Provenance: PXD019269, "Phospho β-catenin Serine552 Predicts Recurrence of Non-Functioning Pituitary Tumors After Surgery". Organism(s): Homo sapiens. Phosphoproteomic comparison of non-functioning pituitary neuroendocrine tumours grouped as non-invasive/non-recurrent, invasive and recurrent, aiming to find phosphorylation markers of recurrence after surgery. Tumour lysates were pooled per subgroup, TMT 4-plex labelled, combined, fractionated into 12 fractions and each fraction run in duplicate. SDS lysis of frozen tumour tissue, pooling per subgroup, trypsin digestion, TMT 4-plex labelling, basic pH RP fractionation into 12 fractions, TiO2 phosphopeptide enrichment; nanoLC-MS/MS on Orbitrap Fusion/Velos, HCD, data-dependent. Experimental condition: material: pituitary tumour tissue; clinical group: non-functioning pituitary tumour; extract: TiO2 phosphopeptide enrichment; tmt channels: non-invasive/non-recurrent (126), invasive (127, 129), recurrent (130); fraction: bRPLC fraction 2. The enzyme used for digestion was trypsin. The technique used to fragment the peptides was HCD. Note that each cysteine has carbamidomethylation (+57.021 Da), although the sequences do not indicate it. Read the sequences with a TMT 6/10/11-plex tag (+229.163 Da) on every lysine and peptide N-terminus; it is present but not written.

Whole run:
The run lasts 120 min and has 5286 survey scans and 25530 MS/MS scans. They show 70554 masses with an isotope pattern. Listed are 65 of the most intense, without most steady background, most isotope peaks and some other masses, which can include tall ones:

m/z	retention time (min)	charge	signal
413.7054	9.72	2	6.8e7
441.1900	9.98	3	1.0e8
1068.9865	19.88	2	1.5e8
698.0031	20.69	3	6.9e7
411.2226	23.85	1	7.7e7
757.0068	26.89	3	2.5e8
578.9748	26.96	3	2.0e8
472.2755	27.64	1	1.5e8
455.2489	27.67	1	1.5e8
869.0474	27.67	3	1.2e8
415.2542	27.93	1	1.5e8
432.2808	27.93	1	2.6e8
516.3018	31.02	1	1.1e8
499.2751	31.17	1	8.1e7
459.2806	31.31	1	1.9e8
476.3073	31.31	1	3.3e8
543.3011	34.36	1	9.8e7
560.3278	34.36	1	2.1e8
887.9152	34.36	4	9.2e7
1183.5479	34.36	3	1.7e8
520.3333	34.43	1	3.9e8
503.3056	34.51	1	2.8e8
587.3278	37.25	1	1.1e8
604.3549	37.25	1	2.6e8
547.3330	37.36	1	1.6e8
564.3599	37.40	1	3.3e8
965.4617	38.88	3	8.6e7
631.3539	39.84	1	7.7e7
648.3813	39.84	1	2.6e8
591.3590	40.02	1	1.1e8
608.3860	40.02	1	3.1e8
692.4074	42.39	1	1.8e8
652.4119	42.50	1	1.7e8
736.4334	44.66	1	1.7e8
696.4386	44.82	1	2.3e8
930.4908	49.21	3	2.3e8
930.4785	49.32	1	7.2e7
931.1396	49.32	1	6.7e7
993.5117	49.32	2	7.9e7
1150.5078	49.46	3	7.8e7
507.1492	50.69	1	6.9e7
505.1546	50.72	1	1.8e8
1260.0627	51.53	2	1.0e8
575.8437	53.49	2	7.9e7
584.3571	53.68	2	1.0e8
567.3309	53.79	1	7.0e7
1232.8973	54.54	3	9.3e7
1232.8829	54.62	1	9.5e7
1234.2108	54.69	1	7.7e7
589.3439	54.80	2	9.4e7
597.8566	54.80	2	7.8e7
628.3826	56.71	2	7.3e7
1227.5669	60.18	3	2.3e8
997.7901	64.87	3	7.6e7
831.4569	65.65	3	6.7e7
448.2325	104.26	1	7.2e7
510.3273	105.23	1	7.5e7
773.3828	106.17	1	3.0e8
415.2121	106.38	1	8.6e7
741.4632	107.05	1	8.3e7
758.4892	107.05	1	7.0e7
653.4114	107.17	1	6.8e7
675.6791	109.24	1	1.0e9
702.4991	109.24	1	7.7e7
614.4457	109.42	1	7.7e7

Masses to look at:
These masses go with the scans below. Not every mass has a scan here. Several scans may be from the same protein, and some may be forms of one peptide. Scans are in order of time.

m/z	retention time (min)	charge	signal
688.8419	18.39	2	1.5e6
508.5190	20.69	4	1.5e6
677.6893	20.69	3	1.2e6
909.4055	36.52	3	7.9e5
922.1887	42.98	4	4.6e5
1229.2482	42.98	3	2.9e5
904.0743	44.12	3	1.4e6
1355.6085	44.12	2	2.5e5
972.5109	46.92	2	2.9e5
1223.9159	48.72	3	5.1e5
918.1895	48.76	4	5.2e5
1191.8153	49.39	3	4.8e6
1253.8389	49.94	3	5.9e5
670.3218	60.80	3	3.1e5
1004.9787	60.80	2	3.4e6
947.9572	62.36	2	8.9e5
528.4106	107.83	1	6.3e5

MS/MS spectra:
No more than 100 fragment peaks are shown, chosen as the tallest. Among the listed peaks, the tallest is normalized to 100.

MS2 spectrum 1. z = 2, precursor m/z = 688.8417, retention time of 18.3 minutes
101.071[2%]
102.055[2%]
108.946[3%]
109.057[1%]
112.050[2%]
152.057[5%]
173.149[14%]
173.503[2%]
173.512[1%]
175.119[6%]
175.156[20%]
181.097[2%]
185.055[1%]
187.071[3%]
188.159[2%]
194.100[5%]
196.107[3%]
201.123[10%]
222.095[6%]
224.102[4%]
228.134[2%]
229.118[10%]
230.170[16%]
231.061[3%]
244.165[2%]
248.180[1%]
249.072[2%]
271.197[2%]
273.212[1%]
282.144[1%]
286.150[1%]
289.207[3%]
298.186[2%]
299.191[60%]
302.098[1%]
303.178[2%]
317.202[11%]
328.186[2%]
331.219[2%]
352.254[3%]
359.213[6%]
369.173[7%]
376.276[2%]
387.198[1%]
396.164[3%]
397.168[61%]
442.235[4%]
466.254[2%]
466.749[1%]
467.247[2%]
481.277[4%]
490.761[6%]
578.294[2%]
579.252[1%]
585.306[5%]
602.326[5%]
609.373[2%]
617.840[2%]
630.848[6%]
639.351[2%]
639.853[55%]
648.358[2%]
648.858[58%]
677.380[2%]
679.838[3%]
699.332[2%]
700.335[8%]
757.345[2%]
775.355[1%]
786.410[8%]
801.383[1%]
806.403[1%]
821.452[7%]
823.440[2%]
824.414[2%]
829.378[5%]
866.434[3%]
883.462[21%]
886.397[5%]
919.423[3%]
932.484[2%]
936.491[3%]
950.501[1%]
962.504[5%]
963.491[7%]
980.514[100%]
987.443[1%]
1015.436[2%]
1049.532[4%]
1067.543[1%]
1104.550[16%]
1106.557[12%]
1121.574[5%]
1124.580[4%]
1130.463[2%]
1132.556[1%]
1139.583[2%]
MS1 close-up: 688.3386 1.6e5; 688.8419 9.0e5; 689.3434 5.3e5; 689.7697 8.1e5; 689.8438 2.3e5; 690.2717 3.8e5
Assignments: [(175.119, "y1 +R"), (303.178, "y2 +Q"), (602.326, "y5 +PTT"), (786.410, "y7 +PS"), (883.462, "y8 +P"), (442.235, "y8++"), (980.514, "y9 +P"), (490.761, "y9++"), (397.168, "b1 +S[+79.9663]"), (775.355, "b5"), (286.150, "y2-NH3"), (387.198, "y3-NH3"), (866.434, "y8-NH3"), (962.504, "y9-H2O"), (963.491, "y9-NH3"), (677.380, "b5-H3PO4"), (757.345, "b5-H2O"), (369.173, "a1"), (639.853, "precursor-H3PO4++"), (679.838, "precursor-H2O++"), (282.144, "int(PPS)"), (101.071, "immonium Q"), (230.170, "intact tag")]
Assignment: S[+79.9663]PPPSPTTQR
How sure: secure, 99%
Likely also present: EPEDEGEDDD, 2+, precursor 689.77. Ions: y2 249.072, b3 585.306, b4 700.335, b5 829.378, b6 886.397, b7 1015.436, b8 1130.463

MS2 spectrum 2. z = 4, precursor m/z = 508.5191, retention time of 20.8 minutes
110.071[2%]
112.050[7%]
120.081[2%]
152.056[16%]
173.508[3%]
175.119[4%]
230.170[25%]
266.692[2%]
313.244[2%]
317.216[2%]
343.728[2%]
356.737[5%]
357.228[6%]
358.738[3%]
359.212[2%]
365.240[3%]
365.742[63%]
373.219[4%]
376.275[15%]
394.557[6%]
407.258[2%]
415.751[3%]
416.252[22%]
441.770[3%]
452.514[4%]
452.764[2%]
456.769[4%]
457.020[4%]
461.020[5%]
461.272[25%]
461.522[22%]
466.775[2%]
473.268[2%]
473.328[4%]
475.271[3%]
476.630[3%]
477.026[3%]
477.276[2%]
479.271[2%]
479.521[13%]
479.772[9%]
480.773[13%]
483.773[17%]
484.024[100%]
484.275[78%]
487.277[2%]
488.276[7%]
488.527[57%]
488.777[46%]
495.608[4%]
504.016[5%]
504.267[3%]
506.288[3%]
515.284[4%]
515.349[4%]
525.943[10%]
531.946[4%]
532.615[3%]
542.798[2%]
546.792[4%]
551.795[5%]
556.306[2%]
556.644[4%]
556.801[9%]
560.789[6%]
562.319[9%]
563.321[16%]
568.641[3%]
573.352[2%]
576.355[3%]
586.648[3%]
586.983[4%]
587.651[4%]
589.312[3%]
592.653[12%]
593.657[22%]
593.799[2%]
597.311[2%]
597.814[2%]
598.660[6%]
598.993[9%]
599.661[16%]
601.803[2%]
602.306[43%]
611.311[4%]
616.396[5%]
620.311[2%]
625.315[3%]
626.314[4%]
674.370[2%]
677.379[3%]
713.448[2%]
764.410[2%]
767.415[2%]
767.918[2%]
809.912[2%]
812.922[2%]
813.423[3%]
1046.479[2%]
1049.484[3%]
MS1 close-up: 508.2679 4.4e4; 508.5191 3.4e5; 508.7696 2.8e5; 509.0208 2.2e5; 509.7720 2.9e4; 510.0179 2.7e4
Assignments: [(376.275, "y1 +K"), (266.692, "y2++ +R"), (317.216, "y3++ +T"), (365.742, "y4++ +P"), (359.212, "b1 +E"), (358.738, "b2++ +K"), (416.252, "b3++ +D"), (480.773, "b4++ +E"), (560.789, "b5++ +C"), (515.349, "y2-NH3"), (616.396, "y3-NH3"), (713.448, "y4-NH3"), (356.737, "y4-H2O++"), (357.228, "y4-NH3++"), (407.258, "y5-H3PO4++"), (487.277, "y6-H3PO4++"), (551.795, "y7-H3PO4++"), (602.306, "b6-H3PO4++"), (484.024, "precursor-H3PO4++++"), (504.016, "precursor-H2O++++"), (504.267, "precursor-NH3++++"), (230.170, "intact tag"), (484.275, "precursor-H3PO4++++ isotope")]
Assignment: EKDECT[+79.9663]PTRK
How sure: secure, 99%

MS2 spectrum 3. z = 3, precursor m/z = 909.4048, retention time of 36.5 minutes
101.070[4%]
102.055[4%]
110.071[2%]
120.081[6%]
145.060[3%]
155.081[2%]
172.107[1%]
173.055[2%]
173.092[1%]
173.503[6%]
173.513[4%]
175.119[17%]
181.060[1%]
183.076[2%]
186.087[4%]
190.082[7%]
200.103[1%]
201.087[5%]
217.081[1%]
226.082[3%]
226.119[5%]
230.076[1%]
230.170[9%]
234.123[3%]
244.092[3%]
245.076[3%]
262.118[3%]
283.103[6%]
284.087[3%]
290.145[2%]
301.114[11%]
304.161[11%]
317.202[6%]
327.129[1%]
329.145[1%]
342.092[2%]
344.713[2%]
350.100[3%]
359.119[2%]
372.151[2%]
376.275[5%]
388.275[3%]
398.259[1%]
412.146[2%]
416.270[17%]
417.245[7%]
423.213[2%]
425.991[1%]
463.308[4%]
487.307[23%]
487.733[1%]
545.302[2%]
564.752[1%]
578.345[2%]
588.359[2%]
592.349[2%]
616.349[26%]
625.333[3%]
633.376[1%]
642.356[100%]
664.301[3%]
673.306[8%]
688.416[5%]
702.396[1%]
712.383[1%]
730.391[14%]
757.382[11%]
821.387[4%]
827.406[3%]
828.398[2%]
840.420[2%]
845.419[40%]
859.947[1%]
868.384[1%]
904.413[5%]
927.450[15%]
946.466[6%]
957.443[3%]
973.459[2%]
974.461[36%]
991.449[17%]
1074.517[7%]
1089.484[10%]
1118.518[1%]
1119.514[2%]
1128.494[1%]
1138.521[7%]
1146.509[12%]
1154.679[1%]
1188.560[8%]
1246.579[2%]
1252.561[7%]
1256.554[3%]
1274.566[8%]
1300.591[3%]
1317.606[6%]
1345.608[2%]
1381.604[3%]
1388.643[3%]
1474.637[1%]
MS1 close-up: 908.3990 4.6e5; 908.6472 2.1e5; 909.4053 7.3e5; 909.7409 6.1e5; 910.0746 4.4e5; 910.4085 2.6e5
Assignments: [(175.119, "y1 +R"), (304.161, "y2 +E"), (417.245, "y3 +L"), (545.302, "y4 +Q"), (642.356, "y5 +P"), (757.382, "y6 +D"), (904.413, "y7 +M[+15.9949]"), (991.449, "y8 +S"), (1138.521, "y9 +F"), (1252.561, "y10 +N"), (1381.604, "y11 +E"), (317.202, "b1 +S"), (416.270, "b2 +V"), (487.307, "b3 +A"), (616.349, "b4 +E"), (730.391, "b5 +N"), (845.419, "b6 +D"), (974.461, "b7 +E"), (1089.484, "b8 +N[+0.9840]"), (1146.509, "b9 +G"), (1274.566, "b10 +Q"), (1345.608, "b11 +A"), (1474.637, "b12 +E"), (625.333, "y5-NH3"), (840.420, "y7-CH4SO"), (927.450, "y8-CH4SO"), (1074.517, "y9-CH4SO"), (1188.560, "y10-CH4SO"), (1388.643, "y12-CH4SO"), (398.259, "b2-H2O"), (712.383, "b5-H2O"), (827.406, "b6-H2O"), (828.398, "b6-NH3"), (957.443, "b7-NH3"), (1128.494, "b9-H2O"), (1256.554, "b10-H2O"), (388.275, "a2"), (588.359, "a4"), (702.396, "a5"), (946.466, "a7"), (1118.518, "a9"), (1246.579, "a10"), (1317.606, "a11"), (145.060, "int(N[+0.9840]G-CO)"), (172.107, "int(QA-CO)"), (173.055, "int(N[+0.9840]G)"), (173.092, "int(AE-CO)"), (183.076, "int(AE-H2O)"), (186.087, "int(GQ)"), (200.103, "int(QA)"), (201.087, "int(AE)"), (217.081, "int(DE-CO)"), (226.082, "int(EN-H2O)"), (226.119, "int(PQ)"), (230.076, "int(ND)"), (234.123, "int(NF-CO)"), (244.092, "int(EN)"), (245.076, "int(DE)"), (262.118, "int(NF)"), (301.114, "int(N[+0.9840]GQ)"), (329.145, "int(QAE)"), (350.100, "int(SM[+15.9949]D)"), (359.119, "int(END)"), (372.151, "int(N[+0.9840]GQA)"), (101.070, "immonium Q"), (102.055, "immonium E"), (120.081, "immonium F"), (230.170, "intact tag")]
Assignment: SVAENDEN[+0.9840]GQAENFSM[+15.9949]DPQLER
How sure: secure, 99%

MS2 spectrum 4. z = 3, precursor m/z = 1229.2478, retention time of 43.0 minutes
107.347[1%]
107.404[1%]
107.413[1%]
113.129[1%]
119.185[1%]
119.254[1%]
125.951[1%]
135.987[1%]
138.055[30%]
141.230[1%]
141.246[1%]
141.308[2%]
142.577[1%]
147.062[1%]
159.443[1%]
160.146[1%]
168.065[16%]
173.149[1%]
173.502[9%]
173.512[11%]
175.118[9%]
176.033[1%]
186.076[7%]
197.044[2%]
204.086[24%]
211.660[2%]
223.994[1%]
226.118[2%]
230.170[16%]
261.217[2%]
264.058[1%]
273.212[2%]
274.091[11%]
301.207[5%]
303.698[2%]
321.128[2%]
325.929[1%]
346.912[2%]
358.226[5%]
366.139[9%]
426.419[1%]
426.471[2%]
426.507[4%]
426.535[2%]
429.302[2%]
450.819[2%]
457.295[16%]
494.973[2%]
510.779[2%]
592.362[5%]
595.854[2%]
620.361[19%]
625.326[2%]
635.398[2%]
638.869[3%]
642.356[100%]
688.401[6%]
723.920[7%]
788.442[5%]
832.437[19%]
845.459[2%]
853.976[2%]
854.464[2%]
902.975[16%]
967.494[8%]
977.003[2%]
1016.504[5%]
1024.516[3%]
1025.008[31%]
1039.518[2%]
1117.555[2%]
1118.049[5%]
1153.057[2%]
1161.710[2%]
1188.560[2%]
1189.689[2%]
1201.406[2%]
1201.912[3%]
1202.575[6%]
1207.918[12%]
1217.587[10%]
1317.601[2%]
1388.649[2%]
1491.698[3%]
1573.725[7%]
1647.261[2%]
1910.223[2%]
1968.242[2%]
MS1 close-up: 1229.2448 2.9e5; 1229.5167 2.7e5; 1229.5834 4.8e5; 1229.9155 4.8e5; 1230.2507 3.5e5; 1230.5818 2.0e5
Assignments: [(175.118, "y1 +R"), (642.356, "y5"), (301.207, "b1 +A"), (358.226, "b2 +G"), (457.295, "b3 +V"), (620.361, "b4 +Y"), (832.437, "b6 +PD"), (1189.689, "b7 +K"), (638.869, "b8++ +S"), (688.401, "b9++ +V"), (723.920, "b10++ +A"), (788.442, "b11++ +E"), (845.459, "b12++ +N"), (902.975, "b13++ +D"), (967.494, "b14++ +E"), (1025.008, "b15++ +N[+0.9840]"), (1117.555, "b17++ +GQ"), (1153.057, "b18++ +A"), (1217.587, "b19++ +E"), (625.326, "y5-NH3"), (1188.560, "y10-CH4SO"), (1317.601, "y11-CH4SO"), (1573.725, "y14-CH4SO"), (1016.504, "b15-NH3++"), (273.212, "a1"), (429.302, "a3"), (592.362, "a4"), (1207.918, "precursor-CH4SO+++"), (226.118, "int(PQ)"), (230.170, "intact tag")]
Assignment: AGVYPDKSVAENDEN[+0.9840]GQAENFSM[+15.9949]DPQLER
How sure: probable, 90%
Also possible: AGVYPDKSVAENDENGQ[+0.9840]AENFSM[+15.9949]DPQLER [outside chance, 5%]
Positional isomers that this scan does not fully resolve.

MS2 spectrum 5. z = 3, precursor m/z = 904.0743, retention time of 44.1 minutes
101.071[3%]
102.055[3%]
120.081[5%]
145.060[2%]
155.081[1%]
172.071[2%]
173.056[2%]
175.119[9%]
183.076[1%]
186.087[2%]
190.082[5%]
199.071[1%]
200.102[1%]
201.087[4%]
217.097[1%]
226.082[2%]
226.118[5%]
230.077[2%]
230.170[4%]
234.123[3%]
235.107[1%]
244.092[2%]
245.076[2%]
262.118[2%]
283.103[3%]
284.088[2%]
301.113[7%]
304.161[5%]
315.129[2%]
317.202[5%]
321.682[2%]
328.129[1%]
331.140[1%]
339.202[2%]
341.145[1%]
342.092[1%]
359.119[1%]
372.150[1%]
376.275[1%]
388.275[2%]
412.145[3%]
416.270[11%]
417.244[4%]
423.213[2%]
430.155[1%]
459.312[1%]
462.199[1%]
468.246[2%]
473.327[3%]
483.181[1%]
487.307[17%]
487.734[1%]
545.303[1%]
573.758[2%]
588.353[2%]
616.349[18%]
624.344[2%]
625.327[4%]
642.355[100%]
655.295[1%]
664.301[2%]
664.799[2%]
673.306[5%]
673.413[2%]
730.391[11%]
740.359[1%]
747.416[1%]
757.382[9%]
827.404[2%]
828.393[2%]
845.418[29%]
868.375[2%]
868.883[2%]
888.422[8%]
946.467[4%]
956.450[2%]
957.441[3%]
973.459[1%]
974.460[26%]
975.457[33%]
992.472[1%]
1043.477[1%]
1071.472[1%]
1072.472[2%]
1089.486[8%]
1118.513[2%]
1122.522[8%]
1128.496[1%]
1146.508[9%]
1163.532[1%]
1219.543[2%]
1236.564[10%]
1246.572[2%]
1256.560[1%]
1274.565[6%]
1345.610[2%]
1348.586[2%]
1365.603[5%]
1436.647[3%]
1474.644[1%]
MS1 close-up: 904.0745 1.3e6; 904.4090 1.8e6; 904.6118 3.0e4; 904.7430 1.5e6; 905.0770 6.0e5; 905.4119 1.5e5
Against scan 3, this peptide measures about 15.99 Da lighter. The peaks in common include scan 3's b11, b12, y1, y2, y3, y4, y5 and y6. Shifted by that mass: scan 3's y7 to 888.422, y8 to 975.457, y9 to 1122.522, y10 to 1236.564, y11 to 1365.603.
Assignments: [(175.119, "y1 +R"), (304.161, "y2 +E"), (417.244, "y3 +L"), (545.303, "y4 +Q"), (642.355, "y5 +P"), (321.682, "y5++"), (757.382, "y6 +D"), (888.422, "y7 +M"), (975.457, "y8 +S"), (1122.522, "y9 +F"), (1236.564, "y10 +N"), (1365.603, "y11 +E"), (1436.647, "y12 +A"), (868.883, "y15++ +N[+0.9840]GQ"), (317.202, "b1 +S"), (416.270, "b2 +V"), (487.307, "b3 +A"), (616.349, "b4 +E"), (730.391, "b5 +N"), (845.418, "b6 +D"), (974.460, "b7 +E"), (1089.486, "b8 +N[+0.9840]"), (1146.508, "b9 +G"), (1274.565, "b10 +Q"), (1345.610, "b11 +A"), (1474.644, "b12 +E"), (624.344, "y5-H2O"), (625.327, "y5-NH3"), (740.359, "y6-NH3"), (1219.543, "y10-NH3"), (1348.586, "y11-NH3"), (827.404, "b6-H2O"), (828.393, "b6-NH3"), (956.450, "b7-H2O"), (957.441, "b7-NH3"), (1071.472, "b8-H2O"), (1128.496, "b9-H2O"), (1256.560, "b10-H2O"), (388.275, "a2"), (459.312, "a3"), (588.353, "a4"), (946.467, "a7"), (1118.513, "a9"), (1246.572, "a10"), (145.060, "int(N[+0.9840]G-CO)"), (173.056, "int(N[+0.9840]G)"), (183.076, "int(AE-H2O)"), (186.087, "int(GQ)"), (200.102, "int(QA)"), (201.087, "int(AE)"), (217.097, "int(FS-H2O)"), (226.082, "int(EN-H2O)"), (226.118, "int(PQ)"), (230.077, "int(ND)"), (234.123, "int(NF-CO)"), (235.107, "int(FS)"), (244.092, "int(EN)"), (245.076, "int(DE)"), (262.118, "int(NF)"), (301.113, "int(N[+0.9840]GQ)"), (315.129, "int(AEN)"), (339.202, "int(PQL)"), (341.145, "int(DPQ)"), (359.119, "int(END)"), (372.150, "int(N[+0.9840]GQA)"), (430.155, "int(AEND)"), (462.199, "int(AENF)"), (468.246, "int(PQLE)"), (101.071, "immonium Q"), (102.055, "immonium E"), (120.081, "immonium F"), (230.170, "intact tag"), (1072.472, "b8-H2O isotope")]
Assignment: SVAENDEN[+0.9840]GQAENFSMDPQLER
How sure: secure, 99%

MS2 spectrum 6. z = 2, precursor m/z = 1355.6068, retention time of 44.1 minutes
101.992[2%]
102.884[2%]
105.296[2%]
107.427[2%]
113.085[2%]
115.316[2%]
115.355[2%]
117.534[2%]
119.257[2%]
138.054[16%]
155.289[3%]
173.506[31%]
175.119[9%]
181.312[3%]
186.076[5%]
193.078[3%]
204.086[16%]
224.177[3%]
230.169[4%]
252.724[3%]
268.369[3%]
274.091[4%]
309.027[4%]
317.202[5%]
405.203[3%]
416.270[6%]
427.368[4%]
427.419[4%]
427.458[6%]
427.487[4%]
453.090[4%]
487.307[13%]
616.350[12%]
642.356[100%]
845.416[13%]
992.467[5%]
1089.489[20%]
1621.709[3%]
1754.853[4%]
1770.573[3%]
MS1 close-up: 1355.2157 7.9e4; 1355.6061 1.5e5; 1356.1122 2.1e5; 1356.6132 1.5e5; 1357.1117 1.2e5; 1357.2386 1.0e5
Same neutral mass as scan 5, at another charge and at about the same time. Shared peaks include that scan's b1, b2, b3, b4, b6, b8, y1 and y5.
Assignments: [(175.119, "y1 +R"), (642.356, "y5"), (317.202, "b1 +S"), (416.270, "b2 +V"), (487.307, "b3 +A"), (616.350, "b4 +E"), (845.416, "b6 +ND"), (1089.489, "b8 +EN[+0.9840]"), (230.169, "intact tag")]
Assignment: SVAENDEN[+0.9840]GQAENFSMDPQLER
How sure: probable, 85%

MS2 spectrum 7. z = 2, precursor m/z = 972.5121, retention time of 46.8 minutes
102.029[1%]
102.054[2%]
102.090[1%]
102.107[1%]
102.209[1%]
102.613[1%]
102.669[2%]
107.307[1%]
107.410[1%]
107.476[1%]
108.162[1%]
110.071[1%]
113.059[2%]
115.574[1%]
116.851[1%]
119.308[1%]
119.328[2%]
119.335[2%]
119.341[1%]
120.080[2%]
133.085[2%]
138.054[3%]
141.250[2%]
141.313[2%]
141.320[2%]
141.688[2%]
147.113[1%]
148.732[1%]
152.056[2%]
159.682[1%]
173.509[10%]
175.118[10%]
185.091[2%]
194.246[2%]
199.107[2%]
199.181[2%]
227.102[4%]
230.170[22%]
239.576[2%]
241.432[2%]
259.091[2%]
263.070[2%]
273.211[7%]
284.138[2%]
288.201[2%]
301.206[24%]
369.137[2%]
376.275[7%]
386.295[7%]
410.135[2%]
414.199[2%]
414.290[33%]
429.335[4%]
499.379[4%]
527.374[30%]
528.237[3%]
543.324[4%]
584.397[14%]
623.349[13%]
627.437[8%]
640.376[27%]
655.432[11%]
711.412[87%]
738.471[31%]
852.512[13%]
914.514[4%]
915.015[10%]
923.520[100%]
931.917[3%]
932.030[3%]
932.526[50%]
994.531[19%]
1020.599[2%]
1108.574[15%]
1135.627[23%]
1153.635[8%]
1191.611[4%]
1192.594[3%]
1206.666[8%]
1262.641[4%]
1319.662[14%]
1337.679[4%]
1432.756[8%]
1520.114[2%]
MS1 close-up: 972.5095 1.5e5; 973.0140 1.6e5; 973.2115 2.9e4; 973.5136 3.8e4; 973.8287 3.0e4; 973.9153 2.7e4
Assignments: [(175.118, "y1 +R"), (288.201, "y2 +I"), (543.324, "y5 +PGT"), (640.376, "y6 +P"), (711.412, "y7 +A"), (994.531, "y10 +PAD"), (1108.574, "y11 +N"), (301.206, "b1 +A"), (414.290, "b2 +L"), (527.374, "b3 +I"), (584.397, "b4 +G"), (655.432, "b5 +A"), (623.349, "y6-NH3"), (1191.611, "y12-H3PO4"), (1262.641, "y13-H3PO4"), (1319.662, "y14-H3PO4"), (1432.756, "y15-H3PO4"), (738.471, "b6-H3PO4"), (852.512, "b7-H3PO4"), (1020.599, "b9-H3PO4"), (1135.627, "b10-H3PO4"), (1206.666, "b11-H3PO4"), (273.211, "a1"), (386.295, "a2"), (499.379, "a3"), (627.437, "a5"), (923.520, "precursor-H3PO4++"), (230.170, "intact tag")]
Assignment: ALIGAT[+79.9663]NPADAPPGTIR
How sure: secure, 99%

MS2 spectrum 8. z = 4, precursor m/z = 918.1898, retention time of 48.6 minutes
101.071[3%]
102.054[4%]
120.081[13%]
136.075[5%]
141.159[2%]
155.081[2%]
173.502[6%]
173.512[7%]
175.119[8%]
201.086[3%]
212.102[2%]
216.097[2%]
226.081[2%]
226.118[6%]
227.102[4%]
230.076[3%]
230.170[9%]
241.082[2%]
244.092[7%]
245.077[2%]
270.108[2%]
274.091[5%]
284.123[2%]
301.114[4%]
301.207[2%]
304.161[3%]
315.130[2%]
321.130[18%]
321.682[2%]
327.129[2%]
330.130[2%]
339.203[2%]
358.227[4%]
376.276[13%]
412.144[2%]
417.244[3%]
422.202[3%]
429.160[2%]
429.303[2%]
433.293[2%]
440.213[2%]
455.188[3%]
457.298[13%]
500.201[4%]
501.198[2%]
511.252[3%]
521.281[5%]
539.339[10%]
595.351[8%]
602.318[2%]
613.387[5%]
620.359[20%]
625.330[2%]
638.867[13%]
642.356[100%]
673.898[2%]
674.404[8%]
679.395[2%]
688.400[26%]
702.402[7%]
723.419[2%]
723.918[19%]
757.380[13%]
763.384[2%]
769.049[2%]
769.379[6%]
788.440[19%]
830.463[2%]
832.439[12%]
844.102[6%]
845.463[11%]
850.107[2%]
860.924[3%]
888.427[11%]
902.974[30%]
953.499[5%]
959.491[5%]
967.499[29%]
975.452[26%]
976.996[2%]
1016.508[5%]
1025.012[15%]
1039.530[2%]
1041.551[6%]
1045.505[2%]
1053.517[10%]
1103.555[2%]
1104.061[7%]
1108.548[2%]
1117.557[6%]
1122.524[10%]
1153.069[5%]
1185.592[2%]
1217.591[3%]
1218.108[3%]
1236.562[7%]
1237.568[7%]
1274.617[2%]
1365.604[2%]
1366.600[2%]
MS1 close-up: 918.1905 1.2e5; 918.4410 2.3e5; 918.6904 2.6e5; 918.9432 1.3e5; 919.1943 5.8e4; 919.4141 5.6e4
Relative to scan 4, the neutral mass is about 15.99 Da lighter. The peaks in common include that scan's b13++, b14++, b15++, b17++, b18++, b19++, y1 and y5.
Assignments: [(175.119, "y1 +R"), (304.161, "y2 +E"), (417.244, "y3 +L"), (642.356, "y5 +PQ"), (321.682, "y5++"), (757.380, "y6 +D"), (888.427, "y7 +M"), (975.452, "y8 +S"), (1122.524, "y9 +F"), (1236.562, "y10 +N"), (1365.604, "y11 +E"), (301.207, "b1 +A"), (358.227, "b2 +G"), (457.298, "b3 +V"), (620.359, "b4 +Y"), (832.439, "b6 +PD"), (595.351, "b7++ +K"), (638.867, "b8++ +S"), (688.400, "b9++ +V"), (723.918, "b10++ +A"), (788.440, "b11++ +E"), (845.463, "b12++ +N"), (902.974, "b13++ +D"), (967.499, "b14++ +E"), (1025.012, "b15++ +N[+0.9840]"), (1053.517, "b16++ +G"), (1117.557, "b17++ +Q"), (1153.069, "b18++ +A"), (1217.591, "b19++ +E"), (1274.617, "b20++ +N"), (625.330, "y5-NH3"), (679.395, "b9-H2O++"), (1016.508, "b15-NH3++"), (1108.548, "b17-H2O++"), (429.303, "a3"), (201.086, "int(AE)"), (216.097, "int(EN-CO)"), (226.081, "int(EN-H2O)"), (226.118, "int(PQ)"), (230.076, "int(ND)"), (244.092, "int(EN)"), (245.077, "int(DE)"), (301.114, "int(N[+0.9840]GQ)"), (315.130, "int(AEN)"), (339.203, "int(PQL)"), (101.071, "immonium Q"), (102.054, "immonium E"), (120.081, "immonium F"), (136.075, "immonium Y"), (230.170, "intact tag"), (1237.568, "y10 isotope"), (1366.600, "y11 isotope")]
Assignment: AGVYPDKSVAENDEN[+0.9840]GQAENFSMDPQLER
How sure: secure, 98%

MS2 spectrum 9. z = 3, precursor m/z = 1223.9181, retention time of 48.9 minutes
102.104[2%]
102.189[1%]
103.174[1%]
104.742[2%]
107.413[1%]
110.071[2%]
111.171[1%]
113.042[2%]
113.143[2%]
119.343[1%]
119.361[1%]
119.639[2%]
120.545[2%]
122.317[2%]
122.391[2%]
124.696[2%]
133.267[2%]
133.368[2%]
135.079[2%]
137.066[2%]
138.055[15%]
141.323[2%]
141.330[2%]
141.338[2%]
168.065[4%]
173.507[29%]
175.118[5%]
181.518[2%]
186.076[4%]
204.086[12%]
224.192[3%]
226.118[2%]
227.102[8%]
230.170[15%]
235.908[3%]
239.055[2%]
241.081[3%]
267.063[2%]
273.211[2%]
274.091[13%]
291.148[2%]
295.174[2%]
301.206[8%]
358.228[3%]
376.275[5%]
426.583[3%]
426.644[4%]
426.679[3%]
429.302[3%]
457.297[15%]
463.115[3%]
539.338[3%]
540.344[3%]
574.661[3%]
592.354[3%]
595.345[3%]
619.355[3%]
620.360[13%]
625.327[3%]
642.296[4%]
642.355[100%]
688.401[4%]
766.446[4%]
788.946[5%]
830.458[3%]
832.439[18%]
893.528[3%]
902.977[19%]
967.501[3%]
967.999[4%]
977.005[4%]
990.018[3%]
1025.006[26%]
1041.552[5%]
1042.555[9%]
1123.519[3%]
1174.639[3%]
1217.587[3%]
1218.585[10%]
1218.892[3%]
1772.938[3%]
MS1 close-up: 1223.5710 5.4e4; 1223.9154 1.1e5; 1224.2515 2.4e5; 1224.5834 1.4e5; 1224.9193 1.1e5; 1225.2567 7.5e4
Same neutral mass as scan 8, at another charge and at about the same time. Shared peaks include scan 8's b7++, b9++, b13++, b14++, b15++, b19++, y1 and y5.
Assignments: [(175.118, "y1 +R"), (642.355, "y5"), (301.206, "b1 +A"), (358.228, "b2 +G"), (457.297, "b3 +V"), (620.360, "b4 +Y"), (832.439, "b6 +PD"), (595.345, "b7++ +K"), (688.401, "b9++ +SV"), (902.977, "b13++"), (967.501, "b14++ +E"), (1025.006, "b15++ +N[+0.9840]"), (1217.587, "b19++"), (625.327, "y5-NH3"), (273.211, "a1"), (429.302, "a3"), (226.118, "int(PQ)"), (230.170, "intact tag"), (967.999, "b14++ isotope")]
Assignment: AGVYPDKSVAENDEN[+0.9840]GQAENFSMDPQLER
How sure: probable, 90%

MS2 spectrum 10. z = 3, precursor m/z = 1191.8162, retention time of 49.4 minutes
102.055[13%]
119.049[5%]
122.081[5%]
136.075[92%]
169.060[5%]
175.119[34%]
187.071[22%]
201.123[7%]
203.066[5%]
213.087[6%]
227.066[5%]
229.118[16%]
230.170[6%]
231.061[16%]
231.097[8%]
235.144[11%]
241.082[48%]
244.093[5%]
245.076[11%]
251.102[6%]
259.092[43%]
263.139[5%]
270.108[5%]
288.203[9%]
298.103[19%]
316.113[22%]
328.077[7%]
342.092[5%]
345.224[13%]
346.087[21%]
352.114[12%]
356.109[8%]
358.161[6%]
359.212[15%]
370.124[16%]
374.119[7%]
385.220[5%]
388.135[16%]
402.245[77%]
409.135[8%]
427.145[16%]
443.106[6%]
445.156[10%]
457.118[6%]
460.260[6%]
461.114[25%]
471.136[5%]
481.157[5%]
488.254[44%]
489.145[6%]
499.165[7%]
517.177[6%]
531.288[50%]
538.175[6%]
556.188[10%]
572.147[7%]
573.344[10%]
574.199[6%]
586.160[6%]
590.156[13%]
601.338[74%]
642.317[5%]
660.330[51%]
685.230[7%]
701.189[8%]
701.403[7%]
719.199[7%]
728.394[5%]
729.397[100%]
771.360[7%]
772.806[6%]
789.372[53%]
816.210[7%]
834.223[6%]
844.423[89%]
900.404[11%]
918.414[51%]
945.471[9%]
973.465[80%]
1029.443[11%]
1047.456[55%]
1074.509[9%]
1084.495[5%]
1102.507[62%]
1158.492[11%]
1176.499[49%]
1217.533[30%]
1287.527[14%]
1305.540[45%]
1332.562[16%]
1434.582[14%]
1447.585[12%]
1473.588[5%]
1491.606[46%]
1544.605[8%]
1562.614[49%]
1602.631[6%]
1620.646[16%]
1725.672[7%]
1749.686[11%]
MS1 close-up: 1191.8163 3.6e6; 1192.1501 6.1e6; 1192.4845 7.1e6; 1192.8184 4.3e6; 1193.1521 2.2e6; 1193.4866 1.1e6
Assignments: [(175.119, "y1 +R"), (288.203, "y2 +L"), (345.224, "y3 +G"), (402.245, "y4 +G"), (531.288, "y5 +E"), (660.330, "y6 +E"), (789.372, "y7 +E"), (918.414, "y8 +E"), (1047.456, "y9 +E"), (1176.499, "y10 +E"), (1305.540, "y11 +E"), (1434.582, "y12 +E"), (1491.606, "y13 +G"), (1620.646, "y14 +E"), (1749.686, "y15 +E"), (359.212, "b1 +E"), (488.254, "b2 +E"), (601.338, "b3 +I"), (729.397, "b4 +Q"), (844.423, "b5 +D"), (973.465, "b6 +E"), (1102.507, "b7 +E"), (1217.533, "b8 +D"), (1332.562, "b9 +D"), (1447.585, "b10 +D"), (1562.614, "b11 +D"), (1725.672, "b12 +Y"), (385.220, "y4-NH3"), (642.317, "y6-H2O"), (771.360, "y7-H2O"), (900.404, "y8-H2O"), (1029.443, "y9-H2O"), (1158.492, "y10-H2O"), (1287.527, "y11-H2O"), (1473.588, "y13-H2O"), (1602.631, "y14-H2O"), (1084.495, "b7-H2O"), (1544.605, "b11-H2O"), (460.260, "a2"), (573.344, "a3"), (701.403, "a4"), (945.471, "a6"), (1074.509, "a7"), (169.060, "int(EG-H2O)"), (187.071, "int(EG)"), (201.123, "int(VE-CO)"), (203.066, "int(DD-CO)"), (227.066, "int(DE-H2O)"), (229.118, "int(VE)"), (231.061, "int(DD)"), (231.097, "int(EE-CO)"), (235.144, "int(YV-CO)"), (241.082, "int(EE-H2O)"), (244.093, "int(QD)"), (245.076, "int(DE)"), (259.092, "int(EE)"), (263.139, "int(YV)"), (298.103, "int(EEG-H2O)"), (316.113, "int(EEG)"), (346.087, "int(DDD)"), (356.109, "int(DEE-H2O)"), (358.161, "int(VEE)"), (370.124, "int(EEE-H2O)"), (374.119, "int(DEE)"), (388.135, "int(EEE)"), (445.156, "int(EEGE)"), (461.114, "int(DDDD)"), (489.145, "int(DEED)"), (517.177, "int(EEEE)"), (102.055, "immonium E"), (136.075, "immonium Y"), (230.170, "intact tag")]
Assignment: EEIQDEEDDDDYVEEGEEEEEEEEGGLR
How sure: secure, 99%

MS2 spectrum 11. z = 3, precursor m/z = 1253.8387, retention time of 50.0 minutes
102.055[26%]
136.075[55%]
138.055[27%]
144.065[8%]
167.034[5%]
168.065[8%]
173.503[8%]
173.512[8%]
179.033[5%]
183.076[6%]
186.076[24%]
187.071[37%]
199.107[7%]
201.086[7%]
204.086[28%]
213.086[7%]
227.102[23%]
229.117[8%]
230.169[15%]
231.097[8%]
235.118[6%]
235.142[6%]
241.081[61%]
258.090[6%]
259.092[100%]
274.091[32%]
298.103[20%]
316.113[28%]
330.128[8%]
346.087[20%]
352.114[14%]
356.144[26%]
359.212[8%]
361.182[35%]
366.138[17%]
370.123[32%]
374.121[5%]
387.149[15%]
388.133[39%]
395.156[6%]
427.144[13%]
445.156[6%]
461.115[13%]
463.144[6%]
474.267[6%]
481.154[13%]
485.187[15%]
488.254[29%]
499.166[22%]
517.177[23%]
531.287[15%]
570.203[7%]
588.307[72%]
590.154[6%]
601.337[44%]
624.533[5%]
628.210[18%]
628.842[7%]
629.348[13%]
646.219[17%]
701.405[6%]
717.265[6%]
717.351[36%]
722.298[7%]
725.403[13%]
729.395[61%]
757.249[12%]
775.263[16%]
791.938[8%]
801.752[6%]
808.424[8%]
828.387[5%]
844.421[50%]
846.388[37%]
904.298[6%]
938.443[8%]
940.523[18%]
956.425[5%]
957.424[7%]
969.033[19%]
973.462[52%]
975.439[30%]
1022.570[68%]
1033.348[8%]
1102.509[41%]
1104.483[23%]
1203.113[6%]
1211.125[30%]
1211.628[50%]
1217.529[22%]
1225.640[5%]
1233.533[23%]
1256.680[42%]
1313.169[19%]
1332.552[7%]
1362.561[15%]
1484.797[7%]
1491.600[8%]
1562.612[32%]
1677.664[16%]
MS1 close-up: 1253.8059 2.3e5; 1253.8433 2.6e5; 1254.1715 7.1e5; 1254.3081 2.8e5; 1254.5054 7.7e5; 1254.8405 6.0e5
Relative to scan 10, this peptide measures about 186.07 Da heavier. Shared peaks include scan 10's b3, b4, b5, b6, b7, b8, b9 and b11. Moved by the same mass: scan 10's y1 to 361.182 (y3 here), y2 to 474.267 (y4 here), y3 to 531.287 (y5 here), y4 to 588.307 (y6 here), y5 to 717.351 (y7 here).
Assignments: [(361.182, "y3 +RGE"), (474.267, "y4 +L"), (531.287, "y5 +G"), (588.307, "y6 +G"), (717.351, "y7 +E"), (846.388, "y8 +E"), (975.439, "y9 +E"), (1104.483, "y10 +E"), (1233.533, "y11 +E"), (1362.561, "y12 +E"), (1491.600, "y13 +E"), (1677.664, "y15 +GE"), (359.212, "b1 +E"), (488.254, "b2 +E"), (601.337, "b3 +I"), (729.395, "b4 +Q"), (844.421, "b5 +D"), (973.462, "b6 +E"), (1102.509, "b7 +E"), (1217.529, "b8 +D"), (1332.552, "b9 +D"), (1562.612, "b11 +DD"), (187.071, "y2-H2O"), (828.387, "y8-H2O"), (957.424, "y9-H2O"), (701.405, "a4"), (298.103, "int(EEG-H2O)"), (316.113, "int(EEG)"), (346.087, "int(DDD)"), (370.123, "int(EEE-H2O)"), (374.121, "int(DEE)"), (388.133, "int(EEE)"), (445.156, "int(EEGE)"), (461.115, "int(DDDD)"), (517.177, "int(EEEE)"), (102.055, "immonium E"), (136.075, "immonium Y"), (230.169, "intact tag")]
Assignment: EEIQDEEDDDDYVEEGEEEEEEEEGGLRGE
How sure: secure, 99%

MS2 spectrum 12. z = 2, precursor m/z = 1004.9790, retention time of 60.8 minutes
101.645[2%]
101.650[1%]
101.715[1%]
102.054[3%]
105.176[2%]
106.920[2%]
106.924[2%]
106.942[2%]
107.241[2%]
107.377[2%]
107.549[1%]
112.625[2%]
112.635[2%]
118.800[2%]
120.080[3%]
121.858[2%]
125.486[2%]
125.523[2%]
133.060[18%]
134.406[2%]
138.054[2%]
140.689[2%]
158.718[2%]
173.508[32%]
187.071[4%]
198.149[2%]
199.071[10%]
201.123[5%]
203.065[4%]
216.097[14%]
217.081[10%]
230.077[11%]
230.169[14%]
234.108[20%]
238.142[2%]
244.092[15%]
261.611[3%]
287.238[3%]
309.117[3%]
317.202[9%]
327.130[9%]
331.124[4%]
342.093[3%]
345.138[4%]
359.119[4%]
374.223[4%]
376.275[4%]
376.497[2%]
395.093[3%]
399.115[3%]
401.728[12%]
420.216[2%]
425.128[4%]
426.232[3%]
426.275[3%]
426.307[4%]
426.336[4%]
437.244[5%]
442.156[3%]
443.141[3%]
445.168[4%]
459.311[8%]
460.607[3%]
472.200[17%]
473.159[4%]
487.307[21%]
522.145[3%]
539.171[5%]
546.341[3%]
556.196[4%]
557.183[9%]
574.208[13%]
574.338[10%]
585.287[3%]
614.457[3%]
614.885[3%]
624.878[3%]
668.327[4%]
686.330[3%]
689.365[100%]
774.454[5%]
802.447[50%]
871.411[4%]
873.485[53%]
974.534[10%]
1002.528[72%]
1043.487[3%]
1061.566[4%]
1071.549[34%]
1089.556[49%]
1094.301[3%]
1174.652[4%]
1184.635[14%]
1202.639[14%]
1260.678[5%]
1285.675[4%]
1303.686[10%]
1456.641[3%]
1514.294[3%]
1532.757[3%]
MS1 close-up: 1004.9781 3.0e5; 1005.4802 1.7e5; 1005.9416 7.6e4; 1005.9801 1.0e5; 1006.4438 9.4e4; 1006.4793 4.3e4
Assignments: [(133.060, "y1 +N"), (234.108, "y2 +T"), (317.202, "b1 +S"), (374.223, "b2 +G"), (487.307, "b3 +L"), (574.338, "b4 +S"), (689.365, "b5 +D"), (802.447, "b6 +L"), (873.485, "b7 +A"), (1002.528, "b8 +E"), (1089.556, "b9 +S"), (1202.639, "b10 +L"), (1303.686, "b11 +T"), (1532.757, "b13 +ND"), (216.097, "y2-H2O"), (217.081, "y2-NH3"), (345.138, "y3-H2O"), (574.208, "y5-H2O"), (1071.549, "b9-H2O"), (1184.635, "b10-H2O"), (1285.675, "b11-H2O"), (459.311, "a3"), (546.341, "a4"), (774.454, "a6"), (974.534, "a8"), (1061.566, "a9"), (1174.652, "a10"), (201.123, "int(LS)"), (203.065, "int(SD)"), (230.077, "int(ND)"), (244.092, "int(NE)"), (331.124, "int(TND)"), (359.119, "int(DNE)"), (445.168, "int(TNDN)"), (473.159, "int(NDNE)"), (102.054, "immonium E"), (230.169, "intact tag")]
Assignment: SGLSDLAESLTNDNETN
How sure: secure, 99%

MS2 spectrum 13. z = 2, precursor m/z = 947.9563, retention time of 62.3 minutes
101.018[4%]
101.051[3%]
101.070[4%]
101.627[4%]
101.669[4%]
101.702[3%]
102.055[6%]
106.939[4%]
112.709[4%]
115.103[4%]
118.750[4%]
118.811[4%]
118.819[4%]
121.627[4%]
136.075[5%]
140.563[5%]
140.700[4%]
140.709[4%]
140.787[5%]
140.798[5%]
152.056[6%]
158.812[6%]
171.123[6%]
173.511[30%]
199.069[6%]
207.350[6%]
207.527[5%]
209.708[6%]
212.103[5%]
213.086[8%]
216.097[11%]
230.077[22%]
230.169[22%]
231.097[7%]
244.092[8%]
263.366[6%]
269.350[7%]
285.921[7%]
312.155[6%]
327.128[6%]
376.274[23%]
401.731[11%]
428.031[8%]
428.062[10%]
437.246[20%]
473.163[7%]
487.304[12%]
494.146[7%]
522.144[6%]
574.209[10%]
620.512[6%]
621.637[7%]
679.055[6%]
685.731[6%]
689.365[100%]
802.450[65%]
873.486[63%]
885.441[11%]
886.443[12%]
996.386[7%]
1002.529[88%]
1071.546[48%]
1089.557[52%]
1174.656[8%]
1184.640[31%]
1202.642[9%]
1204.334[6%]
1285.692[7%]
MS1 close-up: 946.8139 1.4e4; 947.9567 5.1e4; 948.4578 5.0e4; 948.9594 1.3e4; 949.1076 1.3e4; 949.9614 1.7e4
Compared with scan 12, the neutral mass is about 114.05 Da lighter. The peaks in common include that scan's b3, b5, b6, b7, b8, b9 and b10.
Assignments: [(487.304, "b3 +SGL"), (689.365, "b5 +SD"), (802.450, "b6 +L"), (873.486, "b7 +A"), (1002.529, "b8 +E"), (1089.557, "b9 +S"), (1202.642, "b10 +L"), (102.055, "y1-H2O"), (231.097, "y2-H2O"), (574.209, "y5-H2O"), (1071.546, "b9-H2O"), (1184.640, "b10-H2O"), (1285.692, "b11-H2O"), (1174.656, "a10"), (216.097, "int(TN)"), (230.077, "int(ND)"), (244.092, "int(NE)"), (473.163, "int(NDNE)"), (230.169, "intact tag")]
Assignment: SGLSDLAESLTNDNET
How sure: probable, 90%

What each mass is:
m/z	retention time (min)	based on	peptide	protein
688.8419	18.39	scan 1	S[+79.9663]PPPSPTTQR	DNM3
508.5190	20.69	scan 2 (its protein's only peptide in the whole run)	EKDECT[+79.9663]PTRK	U2SURP (rests on one peptide)
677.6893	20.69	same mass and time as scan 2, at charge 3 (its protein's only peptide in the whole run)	EKDECT[+79.9663]PTRK	U2SURP (rests on one peptide)
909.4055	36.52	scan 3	SVAENDEN[+0.9840]GQAENFSM[+15.9949]DPQLER	DNM3
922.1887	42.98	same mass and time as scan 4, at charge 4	AGVYPDKSVAENDEN[+0.9840]GQAENFSM[+15.9949]DPQLER (site uncertain)	DNM3
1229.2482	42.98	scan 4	AGVYPDKSVAENDEN[+0.9840]GQAENFSM[+15.9949]DPQLER (site uncertain)	DNM3
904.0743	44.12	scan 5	SVAENDEN[+0.9840]GQAENFSMDPQLER	DNM3
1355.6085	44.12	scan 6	SVAENDEN[+0.9840]GQAENFSMDPQLER	DNM3
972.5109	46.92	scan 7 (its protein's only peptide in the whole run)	ALIGAT[+79.9663]NPADAPPGTIR	NME3 (rests on one peptide)
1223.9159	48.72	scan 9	AGVYPDKSVAENDEN[+0.9840]GQAENFSMDPQLER	DNM3
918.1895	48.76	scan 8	AGVYPDKSVAENDEN[+0.9840]GQAENFSMDPQLER	DNM3
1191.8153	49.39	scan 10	EEIQDEEDDDDYVEEGEEEEEEEEGGLR	ANP32E
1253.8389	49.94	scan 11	EEIQDEEDDDDYVEEGEEEEEEEEGGLRGE	ANP32E
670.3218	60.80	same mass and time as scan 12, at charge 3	SGLSDLAESLTNDNETN	THOC1
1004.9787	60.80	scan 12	SGLSDLAESLTNDNETN	THOC1
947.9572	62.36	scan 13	SGLSDLAESLTNDNET	THOC1
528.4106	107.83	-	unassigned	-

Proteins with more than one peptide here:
- Scans 1, 3, 4, 5, 6, 8 and 9: 3 peptides of Dynamin-3 (DNM3, Q9UQ16). These scans cover residues 629-657 and 769-778 of its 869 residues.
- Scans 10 and 11: 2 peptides of Acidic leucine-rich nuclear phosphoprotein 32 family member E (ANP32E, Q9BTT0). These scans cover residues 224-253 of its 268 residues.
- Scans 12 and 13: 2 peptides of THO complex subunit 1 (THOC1, Q96FV9). These scans cover residues 640-656 of its 657 residues.